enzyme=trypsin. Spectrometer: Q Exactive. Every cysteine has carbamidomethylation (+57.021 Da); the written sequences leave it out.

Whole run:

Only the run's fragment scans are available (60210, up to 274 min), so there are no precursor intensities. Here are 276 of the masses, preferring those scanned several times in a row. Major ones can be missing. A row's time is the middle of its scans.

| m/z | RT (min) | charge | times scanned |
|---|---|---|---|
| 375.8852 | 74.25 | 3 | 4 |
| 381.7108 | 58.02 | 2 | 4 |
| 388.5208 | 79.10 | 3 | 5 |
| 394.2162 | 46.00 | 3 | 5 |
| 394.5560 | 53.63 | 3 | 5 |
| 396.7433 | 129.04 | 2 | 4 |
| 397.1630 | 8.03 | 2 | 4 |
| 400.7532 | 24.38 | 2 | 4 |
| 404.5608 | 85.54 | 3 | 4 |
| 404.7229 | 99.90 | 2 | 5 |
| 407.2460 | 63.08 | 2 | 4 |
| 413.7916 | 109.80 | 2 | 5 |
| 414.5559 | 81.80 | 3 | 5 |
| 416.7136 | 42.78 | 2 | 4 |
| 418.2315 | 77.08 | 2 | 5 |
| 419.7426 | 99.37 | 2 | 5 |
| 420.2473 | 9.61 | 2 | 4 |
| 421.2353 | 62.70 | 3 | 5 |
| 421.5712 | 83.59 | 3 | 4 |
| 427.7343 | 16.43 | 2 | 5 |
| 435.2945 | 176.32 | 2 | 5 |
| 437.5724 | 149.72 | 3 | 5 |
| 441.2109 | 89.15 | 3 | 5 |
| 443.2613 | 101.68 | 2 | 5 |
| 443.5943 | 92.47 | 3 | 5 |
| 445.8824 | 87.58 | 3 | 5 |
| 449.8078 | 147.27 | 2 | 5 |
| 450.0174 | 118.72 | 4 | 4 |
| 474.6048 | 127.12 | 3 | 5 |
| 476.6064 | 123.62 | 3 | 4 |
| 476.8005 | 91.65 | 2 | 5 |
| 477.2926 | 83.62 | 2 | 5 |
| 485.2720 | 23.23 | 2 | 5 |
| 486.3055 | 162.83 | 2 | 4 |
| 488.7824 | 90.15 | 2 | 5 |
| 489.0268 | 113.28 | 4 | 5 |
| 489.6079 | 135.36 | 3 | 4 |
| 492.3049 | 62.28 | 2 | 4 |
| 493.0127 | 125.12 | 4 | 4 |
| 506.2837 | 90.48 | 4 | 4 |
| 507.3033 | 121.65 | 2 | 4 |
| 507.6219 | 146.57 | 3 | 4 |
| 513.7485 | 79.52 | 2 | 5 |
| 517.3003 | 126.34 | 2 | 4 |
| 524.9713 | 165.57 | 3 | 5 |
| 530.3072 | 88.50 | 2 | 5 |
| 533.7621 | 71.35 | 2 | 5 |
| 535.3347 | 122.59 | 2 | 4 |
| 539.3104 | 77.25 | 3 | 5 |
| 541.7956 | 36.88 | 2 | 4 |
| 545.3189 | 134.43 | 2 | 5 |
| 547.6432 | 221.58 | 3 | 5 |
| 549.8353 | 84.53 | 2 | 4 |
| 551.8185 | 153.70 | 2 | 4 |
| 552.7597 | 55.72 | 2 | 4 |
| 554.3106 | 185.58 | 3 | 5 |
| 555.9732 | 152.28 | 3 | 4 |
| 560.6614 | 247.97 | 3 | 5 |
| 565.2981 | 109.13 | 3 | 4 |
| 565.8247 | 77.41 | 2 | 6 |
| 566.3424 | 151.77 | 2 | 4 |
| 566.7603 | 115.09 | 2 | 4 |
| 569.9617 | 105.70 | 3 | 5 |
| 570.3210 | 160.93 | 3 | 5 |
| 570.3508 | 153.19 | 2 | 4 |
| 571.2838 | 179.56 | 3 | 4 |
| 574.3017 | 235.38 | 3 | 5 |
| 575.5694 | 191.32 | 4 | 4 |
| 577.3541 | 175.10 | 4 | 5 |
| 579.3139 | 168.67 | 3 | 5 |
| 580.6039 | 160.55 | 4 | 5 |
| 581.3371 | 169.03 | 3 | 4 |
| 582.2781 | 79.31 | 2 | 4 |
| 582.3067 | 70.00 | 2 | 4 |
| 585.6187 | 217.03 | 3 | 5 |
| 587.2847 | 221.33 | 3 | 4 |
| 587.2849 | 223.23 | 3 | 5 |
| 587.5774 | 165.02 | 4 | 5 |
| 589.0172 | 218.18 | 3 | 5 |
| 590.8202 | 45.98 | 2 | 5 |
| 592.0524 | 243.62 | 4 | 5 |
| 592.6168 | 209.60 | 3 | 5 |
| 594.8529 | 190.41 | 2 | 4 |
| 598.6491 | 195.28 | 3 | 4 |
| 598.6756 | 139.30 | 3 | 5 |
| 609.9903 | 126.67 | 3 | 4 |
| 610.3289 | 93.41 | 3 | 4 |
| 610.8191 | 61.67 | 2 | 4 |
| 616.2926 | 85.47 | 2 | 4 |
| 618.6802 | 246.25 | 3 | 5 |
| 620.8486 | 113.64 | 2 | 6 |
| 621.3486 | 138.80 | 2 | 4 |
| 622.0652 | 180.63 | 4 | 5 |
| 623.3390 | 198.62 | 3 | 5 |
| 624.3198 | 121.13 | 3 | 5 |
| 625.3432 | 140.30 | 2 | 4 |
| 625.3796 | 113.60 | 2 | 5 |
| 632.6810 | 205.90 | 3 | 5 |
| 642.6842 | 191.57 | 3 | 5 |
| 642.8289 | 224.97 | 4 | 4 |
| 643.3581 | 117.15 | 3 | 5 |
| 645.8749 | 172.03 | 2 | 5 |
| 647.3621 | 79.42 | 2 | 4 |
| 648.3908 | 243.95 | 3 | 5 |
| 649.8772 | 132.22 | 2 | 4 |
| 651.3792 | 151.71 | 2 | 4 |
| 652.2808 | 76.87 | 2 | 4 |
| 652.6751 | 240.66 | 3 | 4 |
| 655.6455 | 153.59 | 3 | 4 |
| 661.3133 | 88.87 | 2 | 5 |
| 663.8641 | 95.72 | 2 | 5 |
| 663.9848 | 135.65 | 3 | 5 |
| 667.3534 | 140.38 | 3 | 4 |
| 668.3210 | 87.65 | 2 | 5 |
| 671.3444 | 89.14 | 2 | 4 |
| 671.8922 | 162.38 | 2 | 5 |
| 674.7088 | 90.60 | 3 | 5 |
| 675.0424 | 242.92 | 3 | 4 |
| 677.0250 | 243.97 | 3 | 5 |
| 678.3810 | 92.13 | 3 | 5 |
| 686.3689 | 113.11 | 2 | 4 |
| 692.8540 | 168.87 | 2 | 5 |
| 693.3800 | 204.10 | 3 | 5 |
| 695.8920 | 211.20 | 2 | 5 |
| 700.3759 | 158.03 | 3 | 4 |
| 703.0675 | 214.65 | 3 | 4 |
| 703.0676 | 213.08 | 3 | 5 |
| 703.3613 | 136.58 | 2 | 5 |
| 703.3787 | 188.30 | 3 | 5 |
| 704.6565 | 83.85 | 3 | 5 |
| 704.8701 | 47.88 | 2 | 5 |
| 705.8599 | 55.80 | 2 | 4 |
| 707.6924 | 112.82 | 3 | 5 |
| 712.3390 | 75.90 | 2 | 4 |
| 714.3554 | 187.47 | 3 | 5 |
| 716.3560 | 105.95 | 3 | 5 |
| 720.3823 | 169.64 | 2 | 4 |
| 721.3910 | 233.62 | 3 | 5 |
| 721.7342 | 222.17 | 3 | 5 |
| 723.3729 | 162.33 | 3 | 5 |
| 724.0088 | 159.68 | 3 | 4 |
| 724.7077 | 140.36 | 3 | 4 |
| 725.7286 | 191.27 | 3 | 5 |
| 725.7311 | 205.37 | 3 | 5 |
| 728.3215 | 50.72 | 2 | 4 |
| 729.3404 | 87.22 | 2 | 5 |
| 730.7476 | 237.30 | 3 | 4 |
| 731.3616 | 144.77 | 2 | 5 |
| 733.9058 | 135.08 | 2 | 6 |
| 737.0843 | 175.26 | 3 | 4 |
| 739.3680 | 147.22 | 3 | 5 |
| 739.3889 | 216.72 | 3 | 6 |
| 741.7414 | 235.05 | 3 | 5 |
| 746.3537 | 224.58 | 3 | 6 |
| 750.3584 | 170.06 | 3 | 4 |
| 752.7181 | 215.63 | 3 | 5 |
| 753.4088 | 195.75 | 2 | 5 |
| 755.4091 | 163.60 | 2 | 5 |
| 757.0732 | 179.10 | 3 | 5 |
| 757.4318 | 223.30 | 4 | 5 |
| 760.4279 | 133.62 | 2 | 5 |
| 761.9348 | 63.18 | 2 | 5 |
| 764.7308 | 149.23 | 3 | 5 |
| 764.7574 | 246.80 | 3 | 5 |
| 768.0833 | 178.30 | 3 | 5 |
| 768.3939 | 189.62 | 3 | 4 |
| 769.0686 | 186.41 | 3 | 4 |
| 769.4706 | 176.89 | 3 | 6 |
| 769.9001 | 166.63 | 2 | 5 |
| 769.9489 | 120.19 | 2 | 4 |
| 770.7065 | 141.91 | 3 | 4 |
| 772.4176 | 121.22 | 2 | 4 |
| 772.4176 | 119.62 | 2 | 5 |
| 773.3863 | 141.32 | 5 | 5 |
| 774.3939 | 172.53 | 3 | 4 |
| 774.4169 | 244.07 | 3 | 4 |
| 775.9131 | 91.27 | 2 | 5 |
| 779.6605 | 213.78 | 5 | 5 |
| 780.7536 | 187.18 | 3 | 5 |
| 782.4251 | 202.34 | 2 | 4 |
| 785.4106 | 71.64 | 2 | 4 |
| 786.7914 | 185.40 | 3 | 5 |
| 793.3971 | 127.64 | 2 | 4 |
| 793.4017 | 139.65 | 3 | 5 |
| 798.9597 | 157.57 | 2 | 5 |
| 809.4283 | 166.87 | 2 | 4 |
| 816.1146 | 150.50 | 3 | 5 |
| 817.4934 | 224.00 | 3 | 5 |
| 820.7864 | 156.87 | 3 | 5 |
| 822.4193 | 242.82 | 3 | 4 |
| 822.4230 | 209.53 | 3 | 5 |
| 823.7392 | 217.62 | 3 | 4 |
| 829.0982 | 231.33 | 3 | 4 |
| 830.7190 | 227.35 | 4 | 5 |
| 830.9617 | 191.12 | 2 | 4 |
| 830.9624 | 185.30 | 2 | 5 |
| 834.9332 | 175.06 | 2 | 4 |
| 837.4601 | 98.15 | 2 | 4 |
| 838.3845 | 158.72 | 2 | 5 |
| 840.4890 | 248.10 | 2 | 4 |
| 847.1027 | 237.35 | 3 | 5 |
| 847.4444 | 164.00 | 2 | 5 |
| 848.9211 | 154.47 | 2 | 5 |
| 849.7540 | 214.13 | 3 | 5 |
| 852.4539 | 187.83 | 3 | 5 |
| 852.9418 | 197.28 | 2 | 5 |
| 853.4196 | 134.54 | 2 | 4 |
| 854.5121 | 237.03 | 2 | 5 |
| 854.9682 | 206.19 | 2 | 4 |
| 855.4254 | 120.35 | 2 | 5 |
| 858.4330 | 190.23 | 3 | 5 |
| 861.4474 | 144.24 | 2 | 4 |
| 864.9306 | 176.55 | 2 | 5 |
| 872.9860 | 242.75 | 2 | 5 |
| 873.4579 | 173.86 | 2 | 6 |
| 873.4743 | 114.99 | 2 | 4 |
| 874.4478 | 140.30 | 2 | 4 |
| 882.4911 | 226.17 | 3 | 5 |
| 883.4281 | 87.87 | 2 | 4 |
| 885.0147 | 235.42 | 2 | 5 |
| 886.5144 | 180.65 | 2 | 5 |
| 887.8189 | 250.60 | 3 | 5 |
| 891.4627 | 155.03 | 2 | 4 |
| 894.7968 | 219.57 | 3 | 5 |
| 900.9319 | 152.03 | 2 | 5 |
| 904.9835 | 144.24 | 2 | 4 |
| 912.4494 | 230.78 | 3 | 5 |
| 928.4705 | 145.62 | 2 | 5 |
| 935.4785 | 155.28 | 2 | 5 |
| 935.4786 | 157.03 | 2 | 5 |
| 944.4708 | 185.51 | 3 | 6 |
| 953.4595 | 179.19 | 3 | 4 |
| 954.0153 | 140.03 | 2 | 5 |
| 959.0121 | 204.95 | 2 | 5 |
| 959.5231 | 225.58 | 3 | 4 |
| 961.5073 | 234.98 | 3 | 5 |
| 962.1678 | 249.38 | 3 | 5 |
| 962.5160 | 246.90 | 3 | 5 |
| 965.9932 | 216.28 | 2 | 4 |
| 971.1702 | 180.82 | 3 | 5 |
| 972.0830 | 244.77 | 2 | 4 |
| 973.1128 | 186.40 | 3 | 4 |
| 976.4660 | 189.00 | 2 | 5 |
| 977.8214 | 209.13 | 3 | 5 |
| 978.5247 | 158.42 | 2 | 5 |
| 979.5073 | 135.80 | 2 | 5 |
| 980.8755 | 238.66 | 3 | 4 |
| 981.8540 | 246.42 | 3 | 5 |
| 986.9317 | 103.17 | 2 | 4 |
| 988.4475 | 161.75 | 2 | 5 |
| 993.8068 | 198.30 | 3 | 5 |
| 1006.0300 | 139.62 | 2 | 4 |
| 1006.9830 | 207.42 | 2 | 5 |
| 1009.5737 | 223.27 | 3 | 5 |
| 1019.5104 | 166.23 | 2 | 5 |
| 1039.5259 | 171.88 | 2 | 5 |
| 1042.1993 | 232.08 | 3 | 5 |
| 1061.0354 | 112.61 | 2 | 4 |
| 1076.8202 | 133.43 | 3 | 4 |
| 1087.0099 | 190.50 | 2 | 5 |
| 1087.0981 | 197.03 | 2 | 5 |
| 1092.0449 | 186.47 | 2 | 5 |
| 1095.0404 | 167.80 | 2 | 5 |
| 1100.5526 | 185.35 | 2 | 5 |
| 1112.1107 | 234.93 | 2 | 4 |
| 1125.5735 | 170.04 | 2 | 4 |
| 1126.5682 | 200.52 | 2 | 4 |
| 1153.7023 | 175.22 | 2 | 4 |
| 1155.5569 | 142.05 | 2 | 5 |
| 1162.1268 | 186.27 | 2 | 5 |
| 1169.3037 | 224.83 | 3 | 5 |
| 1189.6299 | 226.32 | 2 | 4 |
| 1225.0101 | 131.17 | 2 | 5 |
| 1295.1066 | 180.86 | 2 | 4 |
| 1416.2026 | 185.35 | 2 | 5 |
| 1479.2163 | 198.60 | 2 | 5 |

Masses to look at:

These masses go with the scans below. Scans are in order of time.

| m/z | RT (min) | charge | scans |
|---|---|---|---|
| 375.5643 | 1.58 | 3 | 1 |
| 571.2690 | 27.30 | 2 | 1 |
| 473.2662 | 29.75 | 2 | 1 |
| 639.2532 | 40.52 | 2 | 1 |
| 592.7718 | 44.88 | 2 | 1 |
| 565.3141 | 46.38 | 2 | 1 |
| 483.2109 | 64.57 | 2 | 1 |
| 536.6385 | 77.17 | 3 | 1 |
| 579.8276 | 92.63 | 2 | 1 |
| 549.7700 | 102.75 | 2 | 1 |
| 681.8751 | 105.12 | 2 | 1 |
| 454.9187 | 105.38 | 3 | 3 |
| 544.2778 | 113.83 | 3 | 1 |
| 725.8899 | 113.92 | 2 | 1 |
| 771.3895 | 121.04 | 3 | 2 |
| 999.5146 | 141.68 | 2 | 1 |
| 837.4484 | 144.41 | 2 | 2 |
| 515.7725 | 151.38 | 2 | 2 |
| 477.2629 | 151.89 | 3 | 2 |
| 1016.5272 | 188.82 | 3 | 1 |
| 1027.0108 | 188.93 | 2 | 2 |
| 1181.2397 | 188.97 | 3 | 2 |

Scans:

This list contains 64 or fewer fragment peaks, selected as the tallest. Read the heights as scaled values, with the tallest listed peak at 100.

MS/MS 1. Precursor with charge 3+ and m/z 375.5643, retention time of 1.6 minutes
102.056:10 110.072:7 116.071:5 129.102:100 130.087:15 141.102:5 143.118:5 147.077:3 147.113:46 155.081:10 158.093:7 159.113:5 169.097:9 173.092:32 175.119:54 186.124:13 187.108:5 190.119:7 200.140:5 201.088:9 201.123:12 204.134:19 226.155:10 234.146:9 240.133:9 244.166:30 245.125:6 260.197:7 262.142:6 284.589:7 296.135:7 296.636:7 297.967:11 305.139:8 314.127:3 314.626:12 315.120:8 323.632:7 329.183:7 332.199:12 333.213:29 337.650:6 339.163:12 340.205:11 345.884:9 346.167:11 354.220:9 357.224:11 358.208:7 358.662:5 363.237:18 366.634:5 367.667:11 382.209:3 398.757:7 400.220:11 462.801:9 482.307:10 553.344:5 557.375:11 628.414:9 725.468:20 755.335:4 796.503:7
Marked peaks: y1 +K (147.113), y2 +P (244.166), y5 +GKK (557.375), y6 +A (628.414), y7 +P (725.468), y7(2+) (363.237), y8 +A (796.503), y8(2+) (398.757), y9(2+) +K (462.801), b2 +AE (201.088), b3 +K (329.183), b4 +A (400.220), y1-H2O (129.102), y1-NH3 (130.087), y2-H2O (226.155), b4-H2O (382.209), b5-H2O(2+) (240.133), a2 (173.092), internal PAGKK (482.307), Imm-E (102.056)
Proposed peptide: AEKAPAGKKPK
Chance of being right: 99%

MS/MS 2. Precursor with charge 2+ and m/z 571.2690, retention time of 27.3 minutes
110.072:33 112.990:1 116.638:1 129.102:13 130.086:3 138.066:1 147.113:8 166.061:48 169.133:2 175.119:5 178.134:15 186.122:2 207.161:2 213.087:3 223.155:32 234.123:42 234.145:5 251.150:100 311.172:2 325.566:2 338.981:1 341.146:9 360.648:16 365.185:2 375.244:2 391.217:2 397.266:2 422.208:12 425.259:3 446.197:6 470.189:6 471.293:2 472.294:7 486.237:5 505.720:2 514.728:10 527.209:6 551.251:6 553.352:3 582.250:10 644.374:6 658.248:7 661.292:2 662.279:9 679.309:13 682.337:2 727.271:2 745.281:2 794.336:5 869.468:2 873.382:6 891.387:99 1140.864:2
Marked peaks: y1 +K (147.113), y2 +S (234.145), y3 +M (365.185), y4 +G (422.208), y5 +E (551.251), y6 +Q (679.309), y7 +D (794.336), y8 +P (891.387), y8(2+) (446.197), y9(2+) +H (514.728), b2 +LH (251.150), y1-H2O (129.102), y1-NH3 (130.086), y6-H2O (661.292), y6-NH3 (662.279), y8-H2O (873.382), y9-H2O(2+) (505.720), a2 (223.155), internal PD (213.087), internal PDQ (341.146), internal PDQE (470.189), internal PDQEG (527.209), internal PDQEGM (658.248), Imm-H (110.072)
Proposed peptide: LHPDQEGMSK
Chance of being right: 99%

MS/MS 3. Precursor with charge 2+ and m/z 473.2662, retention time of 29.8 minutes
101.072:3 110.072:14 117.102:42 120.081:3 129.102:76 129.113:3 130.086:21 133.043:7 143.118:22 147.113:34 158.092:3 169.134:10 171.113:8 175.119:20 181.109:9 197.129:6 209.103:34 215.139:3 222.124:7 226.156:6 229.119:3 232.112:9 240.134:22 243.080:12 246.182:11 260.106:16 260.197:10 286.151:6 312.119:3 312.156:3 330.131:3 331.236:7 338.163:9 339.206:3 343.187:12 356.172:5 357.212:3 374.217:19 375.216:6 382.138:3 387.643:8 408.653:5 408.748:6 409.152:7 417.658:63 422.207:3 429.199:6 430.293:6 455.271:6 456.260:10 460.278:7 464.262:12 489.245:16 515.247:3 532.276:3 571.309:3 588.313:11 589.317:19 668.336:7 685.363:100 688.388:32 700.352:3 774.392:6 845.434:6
Marked peaks: y1 +K (147.113), y2 +L (260.197), y3 +A (331.236), y4 +E (460.278), y5 +E (589.317), y6 +V (688.388), y7(2+) +K (408.748), b3 +EKV (357.212), y1-H2O (129.102), y1-NH3 (130.086), y5-H2O (571.309), b2-H2O (240.134), b3-H2O (339.206), b6-H2O (668.336), parent-H2O(2+) (464.262), internal EEA-H2O (312.119), internal EEA (330.131), internal VEEA (429.199)
Proposed peptide: EKVEEALK
Chance of being right: 90%

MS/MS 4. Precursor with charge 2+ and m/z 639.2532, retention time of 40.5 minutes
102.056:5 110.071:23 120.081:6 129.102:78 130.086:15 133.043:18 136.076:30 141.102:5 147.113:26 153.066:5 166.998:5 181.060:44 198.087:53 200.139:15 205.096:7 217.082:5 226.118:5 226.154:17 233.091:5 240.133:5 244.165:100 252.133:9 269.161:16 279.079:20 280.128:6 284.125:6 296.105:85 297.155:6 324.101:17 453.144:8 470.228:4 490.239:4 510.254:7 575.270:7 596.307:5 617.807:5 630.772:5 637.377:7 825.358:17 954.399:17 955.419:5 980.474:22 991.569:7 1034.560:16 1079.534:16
Marked peaks: y1 +K (147.113), y2 +P (244.165), y5 +SED (575.270), y7 +SY (825.358), y8 +E (954.399), b2 +CY (324.101), b3 +E (453.144), y1-H2O (129.102), y1-NH3 (130.086), y2-H2O (226.154), y4-H2O (470.228), a1 (133.043), a2 (296.105), internal ES (217.082), Imm-E (102.056), Imm-Y (136.076)
Proposed peptide: CYESYSEDPK
Chance of being right: 99%

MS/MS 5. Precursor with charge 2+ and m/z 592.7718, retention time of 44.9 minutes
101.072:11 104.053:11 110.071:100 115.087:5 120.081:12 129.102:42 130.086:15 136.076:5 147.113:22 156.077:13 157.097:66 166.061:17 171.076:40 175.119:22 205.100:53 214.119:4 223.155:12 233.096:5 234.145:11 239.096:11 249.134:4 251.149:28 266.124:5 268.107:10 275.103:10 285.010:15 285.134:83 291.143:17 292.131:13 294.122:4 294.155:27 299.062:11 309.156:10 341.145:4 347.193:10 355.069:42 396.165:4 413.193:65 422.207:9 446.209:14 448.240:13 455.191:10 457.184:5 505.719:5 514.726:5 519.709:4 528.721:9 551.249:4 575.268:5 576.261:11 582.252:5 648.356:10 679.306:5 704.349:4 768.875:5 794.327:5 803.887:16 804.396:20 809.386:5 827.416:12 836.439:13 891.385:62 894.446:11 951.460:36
Against scan 2, the neutral mass is about 43.01 Da heavier. The peaks in common include that scan's y1, y2, y4, y5, y6, y7, y8 and y9(2+). Moved by the same mass: scan 2's b2 to 294.155.
Marked peaks: y1 +K (147.113), y2 +S (234.145), y4 +GM (422.207), y5 +E (551.249), y6 +Q (679.306), y7 +D (794.327), y8 +P (891.385), y9(2+) +H (514.726), b1 +[Carbamyl]-L (157.097), b2 +H (294.155), y1-NH3 (130.086), y9-H2O(2+) (505.719), a1 (129.102), internal PDQ (341.145), Imm-Q (101.072), Imm-M (104.053), Imm-H (110.071)
Proposed peptide: [Carbamyl]-LHPDQEGMSK
Chance of being right: 90%

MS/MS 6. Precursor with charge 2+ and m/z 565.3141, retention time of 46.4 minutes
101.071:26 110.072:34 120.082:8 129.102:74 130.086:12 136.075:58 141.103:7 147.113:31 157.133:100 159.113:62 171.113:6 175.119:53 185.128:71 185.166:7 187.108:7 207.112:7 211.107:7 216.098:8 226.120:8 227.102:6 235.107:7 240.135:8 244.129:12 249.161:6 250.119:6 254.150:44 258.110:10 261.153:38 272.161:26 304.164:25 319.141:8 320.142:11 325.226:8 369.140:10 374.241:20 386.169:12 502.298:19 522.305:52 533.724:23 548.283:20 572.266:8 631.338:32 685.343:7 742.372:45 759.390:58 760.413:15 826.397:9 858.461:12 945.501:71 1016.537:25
Marked peaks: y1 +K (147.113), y2 +N (261.153), y3 +I (374.241), y4 +Q (502.298), y5 +E (631.338), y7 +VQ (858.461), y8 +S (945.501), y9 +A (1016.537), b2 +LA (185.128), b3 +S (272.161), y1-H2O (129.102), y1-NH3 (130.086), y2-NH3 (244.129), y6-NH3 (742.372), b3-H2O (254.150), a2 (157.133), internal SV-CO (159.113), internal SV (187.108), internal QE (258.110), internal QEQ (386.169), Imm-Q (101.071)
Proposed peptide: LASVQEQINK
Chance of being right: 99%

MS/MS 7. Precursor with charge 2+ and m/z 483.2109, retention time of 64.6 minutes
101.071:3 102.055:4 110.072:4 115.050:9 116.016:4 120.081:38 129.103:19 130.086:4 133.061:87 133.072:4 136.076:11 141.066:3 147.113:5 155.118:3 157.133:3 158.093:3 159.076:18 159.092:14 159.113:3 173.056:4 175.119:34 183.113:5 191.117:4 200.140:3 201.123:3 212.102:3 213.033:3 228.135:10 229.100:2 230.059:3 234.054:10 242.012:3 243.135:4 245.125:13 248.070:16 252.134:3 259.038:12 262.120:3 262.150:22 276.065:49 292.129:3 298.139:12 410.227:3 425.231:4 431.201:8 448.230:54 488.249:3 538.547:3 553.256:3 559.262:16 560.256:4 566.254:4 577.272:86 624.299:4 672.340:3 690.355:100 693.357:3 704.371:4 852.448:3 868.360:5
Marked peaks: y1 +R (175.119), y2 +S (262.150), y3 +W (448.230), y4 +E (577.272), y5 +L (690.355), b2 +DC (276.065), y1-NH3 (158.093), y2-NH3 (245.125), y3-NH3 (431.201), y4-H2O (559.262), y5-H2O (672.340), a2 (248.070), internal LE (243.135), Imm-E (102.055), Imm-W (159.092)
Proposed peptide: DCLEWSR
Chance of being right: 99%

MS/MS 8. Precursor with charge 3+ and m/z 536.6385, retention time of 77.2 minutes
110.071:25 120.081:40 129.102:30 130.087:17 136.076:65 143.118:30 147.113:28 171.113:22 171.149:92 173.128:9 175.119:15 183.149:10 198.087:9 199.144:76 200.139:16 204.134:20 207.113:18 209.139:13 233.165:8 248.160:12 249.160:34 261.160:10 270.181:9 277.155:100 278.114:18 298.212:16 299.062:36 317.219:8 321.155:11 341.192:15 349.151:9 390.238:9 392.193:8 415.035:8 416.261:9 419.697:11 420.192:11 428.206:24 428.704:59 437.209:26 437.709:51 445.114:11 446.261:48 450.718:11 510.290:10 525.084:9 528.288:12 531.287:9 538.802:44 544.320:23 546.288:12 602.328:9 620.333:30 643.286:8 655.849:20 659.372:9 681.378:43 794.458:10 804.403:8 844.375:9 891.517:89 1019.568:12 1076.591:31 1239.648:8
Marked peaks: y1 +R (175.119), y3 +QL (416.261), y4 +Q (544.320), y5 +H (681.378), y5(2+) (341.192), y6 +I (794.458), y7 +P (891.517), y7(2+) (446.261), y9 +GA (1019.568), y9(2+) (510.290), y10 +G (1076.591), y10(2+) (538.802), y11 +Y (1239.648), y11(2+) (620.333), y12(2+) +A (655.849), b2 +VV (199.144), b3 +V (298.212), a2 (171.149), internal VA-CO (143.118), internal VA (171.113), internal VVA (270.181), internal YGG (278.114), internal AYGG (349.151), Imm-H (110.071), Imm-Y (136.076)
Proposed peptide: VVVAYGGAPIHQQLR
Chance of being right: 99%

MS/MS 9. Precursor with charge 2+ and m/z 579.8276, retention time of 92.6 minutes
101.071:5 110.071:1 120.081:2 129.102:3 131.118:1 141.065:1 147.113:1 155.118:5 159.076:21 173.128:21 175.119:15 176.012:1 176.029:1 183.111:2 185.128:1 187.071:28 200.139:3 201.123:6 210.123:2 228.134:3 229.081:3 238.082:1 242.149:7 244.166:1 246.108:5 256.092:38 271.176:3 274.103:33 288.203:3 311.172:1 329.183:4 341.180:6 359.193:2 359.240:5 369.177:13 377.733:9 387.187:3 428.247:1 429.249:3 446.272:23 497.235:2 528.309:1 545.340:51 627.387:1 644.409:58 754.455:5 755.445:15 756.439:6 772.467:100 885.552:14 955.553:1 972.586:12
Marked peaks: y1 +K (147.113), y7 (772.467), y8 +L (885.552), y9 +S (972.586), b2 +AD (187.071), b3 +S (274.103), b4 +L (387.187), y1-H2O (129.102), y2-H2O (200.139), y2-NH3 (201.123), y5-NH3 (528.309), y7-H2O (754.455), y7-NH3 (755.445), y7-H2O(2+) (377.733), y9-NH3 (955.553), b3-H2O (256.092), b4-H2O (369.177), a2 (159.076), a3 (246.108), a4 (359.193), internal LA (185.128)
Proposed peptide: ADSLARDIVAK
Chance of being right: 25%
Also possible: ADSLRADIVAK, 5%
Two adjacent residues could be the other way round.

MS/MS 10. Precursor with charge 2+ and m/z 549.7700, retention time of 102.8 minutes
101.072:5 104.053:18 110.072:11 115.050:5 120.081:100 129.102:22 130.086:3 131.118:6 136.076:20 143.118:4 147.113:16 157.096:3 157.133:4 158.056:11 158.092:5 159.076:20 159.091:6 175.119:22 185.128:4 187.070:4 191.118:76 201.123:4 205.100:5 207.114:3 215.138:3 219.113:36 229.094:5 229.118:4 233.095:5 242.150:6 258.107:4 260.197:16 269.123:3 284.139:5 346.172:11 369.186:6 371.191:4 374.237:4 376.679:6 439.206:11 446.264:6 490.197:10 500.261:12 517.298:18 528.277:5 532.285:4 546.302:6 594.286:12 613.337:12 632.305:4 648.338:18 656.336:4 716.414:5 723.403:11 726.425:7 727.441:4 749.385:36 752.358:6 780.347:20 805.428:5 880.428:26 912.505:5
Marked peaks: y1 +K (147.113), y2 +I (260.197), y4 +GE (446.264), y5 +A (517.298), y6 +M (648.338), y7 +T (749.385), y8 +M (880.428), b2 +AF (219.113), y1-H2O (129.102), y1-NH3 (130.086), a2 (191.118), internal GE-CO (159.076), internal GE (187.070), internal MT-CO (205.100), internal MT (233.095), internal AGE (258.107), internal AGEI (371.191), Imm-M (104.053), Imm-F (120.081)
Proposed peptide: AFMTMAGEIK
Chance of being right: 99%

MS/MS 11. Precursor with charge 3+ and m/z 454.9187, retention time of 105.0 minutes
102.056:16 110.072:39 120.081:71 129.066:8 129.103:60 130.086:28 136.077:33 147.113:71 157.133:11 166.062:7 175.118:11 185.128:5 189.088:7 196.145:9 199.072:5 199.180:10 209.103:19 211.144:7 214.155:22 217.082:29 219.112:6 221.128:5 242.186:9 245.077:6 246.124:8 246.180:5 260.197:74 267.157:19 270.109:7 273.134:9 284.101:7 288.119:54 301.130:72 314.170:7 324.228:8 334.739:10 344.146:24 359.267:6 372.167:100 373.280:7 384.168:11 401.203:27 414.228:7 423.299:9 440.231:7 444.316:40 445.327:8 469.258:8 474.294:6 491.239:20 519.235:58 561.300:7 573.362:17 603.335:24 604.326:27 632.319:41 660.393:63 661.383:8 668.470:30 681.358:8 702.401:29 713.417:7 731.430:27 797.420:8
Marked peaks: y1 +K (147.113), y2 +I (260.197), y3 +I (373.280), y4 +A (444.316), y5 +E (573.362), y6 +S (660.393), y7 +A (731.430), b2 +YH (301.130), b3 +A (372.167), b4 +F (519.235), b5 +L (632.319), y1-H2O (129.103), y1-NH3 (130.086), y2-H2O (242.186), y7-H2O (713.417), a2 (273.134), a4 (491.239), a5 (604.326), internal LA-CO (157.133), internal LA (185.128), internal SE-CO (189.088), internal SE-H2O (199.072), internal HA (209.103), internal SE (217.082), internal AF (219.112), internal ASE-H2O (270.109), internal ASE (288.119), internal EAI (314.170), internal LASE (401.203), internal HAFL (469.258), Imm-E (102.056), Imm-H (110.072), Imm-F (120.081), Imm-Y (136.077)
Proposed peptide: YHAFLASEAIIK
Chance of being right: 99%

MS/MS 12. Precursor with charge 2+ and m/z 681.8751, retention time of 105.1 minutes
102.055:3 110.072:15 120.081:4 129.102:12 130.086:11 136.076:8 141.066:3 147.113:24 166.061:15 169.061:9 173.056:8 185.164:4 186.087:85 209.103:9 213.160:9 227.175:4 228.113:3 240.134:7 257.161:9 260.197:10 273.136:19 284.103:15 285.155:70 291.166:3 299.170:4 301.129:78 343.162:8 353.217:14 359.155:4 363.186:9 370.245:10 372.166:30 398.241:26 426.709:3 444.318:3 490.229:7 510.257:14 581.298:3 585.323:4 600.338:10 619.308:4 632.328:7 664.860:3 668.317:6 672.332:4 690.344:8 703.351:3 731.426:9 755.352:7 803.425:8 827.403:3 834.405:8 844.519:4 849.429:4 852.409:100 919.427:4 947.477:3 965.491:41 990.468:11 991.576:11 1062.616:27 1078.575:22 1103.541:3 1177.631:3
The same neutral mass as scan 11, in a different charge state and at about the same time. The peaks in common include that scan's b2, b3, b5, y1, y2, y4 and y7.
Marked peaks: y1 +K (147.113), y2 +I (260.197), y4 +AI (444.318), y7 +ASE (731.426), y8 +L (844.519), y9 +F (991.576), y10 +A (1062.616), y11(2+) +H (600.338), b2 +YH (301.129), b3 +A (372.166), b5 +FL (632.328), b6 +A (703.351), b8 +SE (919.427), b9 +A (990.468), b10 +I (1103.541), y1-H2O (129.102), y1-NH3 (130.086), a2 (273.136), internal ASEA (359.155), Imm-E (102.055), Imm-H (110.072), Imm-F (120.081), Imm-Y (136.076)
Proposed peptide: YHAFLASEAIIK
Chance of being right: 99%

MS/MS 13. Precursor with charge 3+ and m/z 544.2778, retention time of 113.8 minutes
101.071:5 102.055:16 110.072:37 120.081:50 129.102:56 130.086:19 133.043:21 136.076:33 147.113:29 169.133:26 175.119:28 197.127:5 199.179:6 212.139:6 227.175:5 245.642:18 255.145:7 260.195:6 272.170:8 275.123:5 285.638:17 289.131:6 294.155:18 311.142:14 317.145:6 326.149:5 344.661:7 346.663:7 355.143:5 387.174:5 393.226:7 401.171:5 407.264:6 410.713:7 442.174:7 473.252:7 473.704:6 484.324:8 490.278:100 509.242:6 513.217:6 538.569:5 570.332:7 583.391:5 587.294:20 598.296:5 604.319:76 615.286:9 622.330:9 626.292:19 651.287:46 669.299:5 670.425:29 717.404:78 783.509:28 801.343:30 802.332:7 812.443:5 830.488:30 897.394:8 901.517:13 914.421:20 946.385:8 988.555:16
Marked peaks: y1 +R (175.119), y3 +FA (393.226), y4 +P (490.278), y4(2+) (245.642), y5 +N (604.319), y6 +L (717.404), y7 +L (830.488), y8 +A (901.517), y9 +S (988.555), b2 +CK (289.131), b7 (801.343), b7(2+) (401.171), b8 +L (914.421), y4-NH3 (473.252), y5-NH3 (587.294), b8-NH3 (897.394), a1 (133.043), internal LL-CO (199.179), internal LL (227.175), internal PPC (355.143), internal PPCS (442.174), internal PPCSAL (626.292), Imm-F (120.081)
Proposed peptide: CKPPCSALLNPFAR
Chance of being right: 99%

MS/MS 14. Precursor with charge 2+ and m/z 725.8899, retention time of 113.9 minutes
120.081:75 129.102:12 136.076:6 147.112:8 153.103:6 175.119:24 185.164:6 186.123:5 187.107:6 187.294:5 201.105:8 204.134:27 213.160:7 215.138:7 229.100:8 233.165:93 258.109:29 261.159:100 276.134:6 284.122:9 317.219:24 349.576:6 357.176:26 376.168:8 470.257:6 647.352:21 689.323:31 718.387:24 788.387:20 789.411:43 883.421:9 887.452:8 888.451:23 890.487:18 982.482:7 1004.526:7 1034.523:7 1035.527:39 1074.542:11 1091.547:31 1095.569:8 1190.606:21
Marked peaks: y1 +K (147.112), y2 +G (204.134), y3 +I (317.219), y6 +GCI (647.352), y7 +A (718.387), y9 +TA (890.487), y10 +N (1004.526), y11 +S (1091.547), y12 +V (1190.606), b2 +FL (261.159), y1-H2O (129.102), y2-H2O (186.123), y2-NH3 (187.107), a2 (233.165), internal LV-CO (185.164), internal LV (213.160), Imm-F (120.081)
Proposed peptide: FLVSNTAAGCIIGK
Chance of being right: 99%

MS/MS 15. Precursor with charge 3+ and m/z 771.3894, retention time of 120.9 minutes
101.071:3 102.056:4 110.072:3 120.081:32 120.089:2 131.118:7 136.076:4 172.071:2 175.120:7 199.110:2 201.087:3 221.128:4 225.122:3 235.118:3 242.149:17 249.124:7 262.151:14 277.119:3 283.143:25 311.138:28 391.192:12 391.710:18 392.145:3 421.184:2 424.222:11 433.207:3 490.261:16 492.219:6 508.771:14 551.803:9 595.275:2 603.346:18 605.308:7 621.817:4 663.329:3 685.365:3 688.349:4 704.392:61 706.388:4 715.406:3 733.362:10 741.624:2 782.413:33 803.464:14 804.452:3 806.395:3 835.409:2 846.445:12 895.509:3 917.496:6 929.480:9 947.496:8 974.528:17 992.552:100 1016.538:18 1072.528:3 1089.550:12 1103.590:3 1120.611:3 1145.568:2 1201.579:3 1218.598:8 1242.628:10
Marked peaks: y1 +R (175.120), y2 +S (262.151), y3 +E (391.192), y4 +V (490.261), y5 +L (603.346), y6 +T (704.392), y7 +V (803.464), y8 +N (917.496), y9 +G (974.528), y10 +D (1089.550), y11 +E (1218.598), b2 +LQ (242.149), b7 (733.362), b8 +L (846.445), b9 +T (947.496), y10-NH3 (1072.528), y11-NH3 (1201.579), b2-NH3 (225.122), b9-H2O (929.480), internal GN (172.071), internal EA (201.087), internal TF-CO (221.128), internal PH (235.118), internal TF (249.124), internal FE (277.119), internal FED (392.145), internal PHGE (421.184), internal PHGEA (492.219), internal PHGEAL (605.308), Imm-Q (101.071), Imm-E (102.056), Imm-H (110.072), Imm-F (120.081)
Proposed peptide: LQPHGEALTFEDGNVTLVESR
Chance of being right: 99%

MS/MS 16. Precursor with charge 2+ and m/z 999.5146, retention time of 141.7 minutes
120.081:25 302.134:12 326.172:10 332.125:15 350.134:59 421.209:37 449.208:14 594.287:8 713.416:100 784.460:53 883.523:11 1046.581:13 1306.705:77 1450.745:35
Marked peaks: y6 (713.416), y7 +A (784.460), y8 +V (883.523), y9 +Y (1046.581), y11 +PY (1306.705), y13 +GS (1450.745), b3 +FSD (350.134), b4 +V (449.208), b3-H2O (332.125), a4 (421.209), internal SDV (302.134), internal PEV (326.172), internal PYYVA (594.287), Imm-F (120.081)
Proposed peptide: FSDVVGSPYYVAPEVLQK
Chance of being right: 90%

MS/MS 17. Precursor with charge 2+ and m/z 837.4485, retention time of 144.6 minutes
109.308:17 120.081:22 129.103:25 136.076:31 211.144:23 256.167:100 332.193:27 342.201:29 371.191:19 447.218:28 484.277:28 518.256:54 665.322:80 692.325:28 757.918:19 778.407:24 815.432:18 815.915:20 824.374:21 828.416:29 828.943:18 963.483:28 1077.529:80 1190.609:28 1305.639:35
Marked peaks: y3 +QGK (332.193), y4 +D (447.218), y5 +A (518.256), y6 +F (665.322), y7 +I (778.407), y9 +GQ (963.483), y10 +N (1077.529), y11 +I (1190.609), y12 +D (1305.639), b3 +AAL (256.167), b5 +LD (484.277), y1-H2O (129.103), internal LLD (342.201), Imm-F (120.081)
Proposed peptide: AALLDINGQIFADQGK
Chance of being right: 99%

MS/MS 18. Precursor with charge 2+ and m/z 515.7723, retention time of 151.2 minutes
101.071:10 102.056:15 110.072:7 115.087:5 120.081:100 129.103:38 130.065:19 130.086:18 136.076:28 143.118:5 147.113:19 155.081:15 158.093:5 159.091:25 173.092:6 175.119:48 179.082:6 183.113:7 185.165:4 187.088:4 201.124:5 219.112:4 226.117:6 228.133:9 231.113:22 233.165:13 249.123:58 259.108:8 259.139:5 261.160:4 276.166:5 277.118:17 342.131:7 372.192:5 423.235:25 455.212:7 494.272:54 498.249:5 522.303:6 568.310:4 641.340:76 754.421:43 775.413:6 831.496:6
Marked peaks: y1 +R (175.119), y2 +T (276.166), y3 +F (423.235), y4 +A (494.272), y5 +F (641.340), y6 +L (754.421), b2 +EF (277.118), y1-NH3 (158.093), y2-NH3 (259.139), b2-H2O (259.108), b3-H2O (372.192), a1 (102.056), a2 (249.123), internal FA (219.112), internal FL-CO (233.165), internal FL (261.160), Imm-F (120.081)
Proposed peptide: EFLFAFTR
Chance of being right: 99%

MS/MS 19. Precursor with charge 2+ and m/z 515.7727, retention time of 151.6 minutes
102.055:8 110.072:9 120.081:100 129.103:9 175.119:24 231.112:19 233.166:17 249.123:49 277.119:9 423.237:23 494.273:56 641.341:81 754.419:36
Same precursor as scan 18 and at about the same time. The peaks in common include scan 18's b2, y1, y3, y4, y5 and y6.
Marked peaks: y1 +R (175.119), y3 +FT (423.237), y4 +A (494.273), y5 +F (641.341), y6 +L (754.419), b2 +EF (277.119), a1 (102.055), a2 (249.123), Imm-F (120.081)
Proposed peptide: EFLFAFTR
Chance of being right: 99%

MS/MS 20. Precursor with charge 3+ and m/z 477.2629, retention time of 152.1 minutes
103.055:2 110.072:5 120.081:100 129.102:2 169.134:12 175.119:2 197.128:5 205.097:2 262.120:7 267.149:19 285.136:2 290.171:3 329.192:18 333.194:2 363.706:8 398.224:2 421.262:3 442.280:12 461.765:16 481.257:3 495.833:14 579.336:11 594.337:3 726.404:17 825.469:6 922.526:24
Marked peaks: y1 +R (175.119), y3 +PG (329.192), y4 +I (442.280), y5 +H (579.336), y5(2+) (290.171), y6 +F (726.404), y6(2+) (363.706), y7 +V (825.469), y8 +P (922.526), y8(2+) (461.765), a2 (267.149), internal VP-CO (169.134), internal VP (197.128), internal FG (205.097), internal FGG (262.120), internal FH (285.136), internal PVFH (481.257), internal PVFHI (594.337), Imm-H (110.072), Imm-F (120.081)
Proposed peptide: FFGGVPVFHIPGR
Chance of being right: 99%

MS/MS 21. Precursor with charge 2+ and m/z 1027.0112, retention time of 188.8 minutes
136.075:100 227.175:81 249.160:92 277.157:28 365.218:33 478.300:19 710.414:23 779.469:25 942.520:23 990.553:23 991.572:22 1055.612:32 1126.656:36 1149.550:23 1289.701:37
Marked peaks: y3 +FAK (365.218), y4 +L (478.300), y7 +TVT (779.469), y8 +Y (942.520), y9 +L (1055.612), y10 +A (1126.656), y11 +Y (1289.701), b2 +LY (277.157), a2 (249.160), Imm-Y (136.075)
Proposed peptide: LYEDNEYALYTVTLFAK
Chance of being right: 99%

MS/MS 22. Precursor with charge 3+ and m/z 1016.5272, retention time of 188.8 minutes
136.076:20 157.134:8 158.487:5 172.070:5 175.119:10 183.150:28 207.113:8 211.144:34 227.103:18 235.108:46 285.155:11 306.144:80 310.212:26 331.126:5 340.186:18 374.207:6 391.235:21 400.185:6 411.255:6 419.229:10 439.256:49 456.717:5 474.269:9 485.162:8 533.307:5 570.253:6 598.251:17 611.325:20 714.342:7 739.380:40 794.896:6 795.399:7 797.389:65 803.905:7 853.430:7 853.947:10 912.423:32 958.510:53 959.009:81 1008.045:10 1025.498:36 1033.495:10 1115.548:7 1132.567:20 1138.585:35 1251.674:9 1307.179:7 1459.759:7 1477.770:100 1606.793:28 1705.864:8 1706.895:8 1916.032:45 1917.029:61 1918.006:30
Marked peaks: nothing assigned
Proposed peptide: no reliable match

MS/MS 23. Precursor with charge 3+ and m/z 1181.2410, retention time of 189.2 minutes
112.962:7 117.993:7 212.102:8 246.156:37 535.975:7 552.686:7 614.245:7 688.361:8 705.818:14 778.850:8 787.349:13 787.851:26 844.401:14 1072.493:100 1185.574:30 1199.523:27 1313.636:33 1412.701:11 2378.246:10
Marked peaks: nothing assigned
Proposed peptide: not identified

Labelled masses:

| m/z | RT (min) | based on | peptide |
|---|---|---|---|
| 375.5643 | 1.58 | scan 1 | AEKAPAGKKPK |
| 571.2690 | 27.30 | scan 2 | LHPDQEGMSK |
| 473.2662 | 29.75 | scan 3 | EKVEEALK |
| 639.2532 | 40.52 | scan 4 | CYESYSEDPK |
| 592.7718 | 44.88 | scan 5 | [Carbamyl]-LHPDQEGMSK |
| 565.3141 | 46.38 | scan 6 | LASVQEQINK |
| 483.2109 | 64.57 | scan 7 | DCLEWSR |
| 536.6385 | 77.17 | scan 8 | VVVAYGGAPIHQQLR |
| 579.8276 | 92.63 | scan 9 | ADSLARDIVAK (only a guess) |
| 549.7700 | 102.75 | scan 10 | AFMTMAGEIK |
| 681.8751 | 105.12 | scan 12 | YHAFLASEAIIK |
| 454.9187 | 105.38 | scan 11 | YHAFLASEAIIK |
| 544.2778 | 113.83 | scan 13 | CKPPCSALLNPFAR |
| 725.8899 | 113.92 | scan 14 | FLVSNTAAGCIIGK |
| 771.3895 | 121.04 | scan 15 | LQPHGEALTFEDGNVTLVESR |
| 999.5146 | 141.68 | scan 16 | FSDVVGSPYYVAPEVLQK |
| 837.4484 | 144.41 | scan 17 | AALLDINGQIFADQGK |
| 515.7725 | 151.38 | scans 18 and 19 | EFLFAFTR |
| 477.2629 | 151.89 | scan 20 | FFGGVPVFHIPGR |
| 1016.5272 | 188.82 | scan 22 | unlabelled |
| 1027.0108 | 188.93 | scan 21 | LYEDNEYALYTVTLFAK |
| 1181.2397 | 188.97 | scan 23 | unlabelled |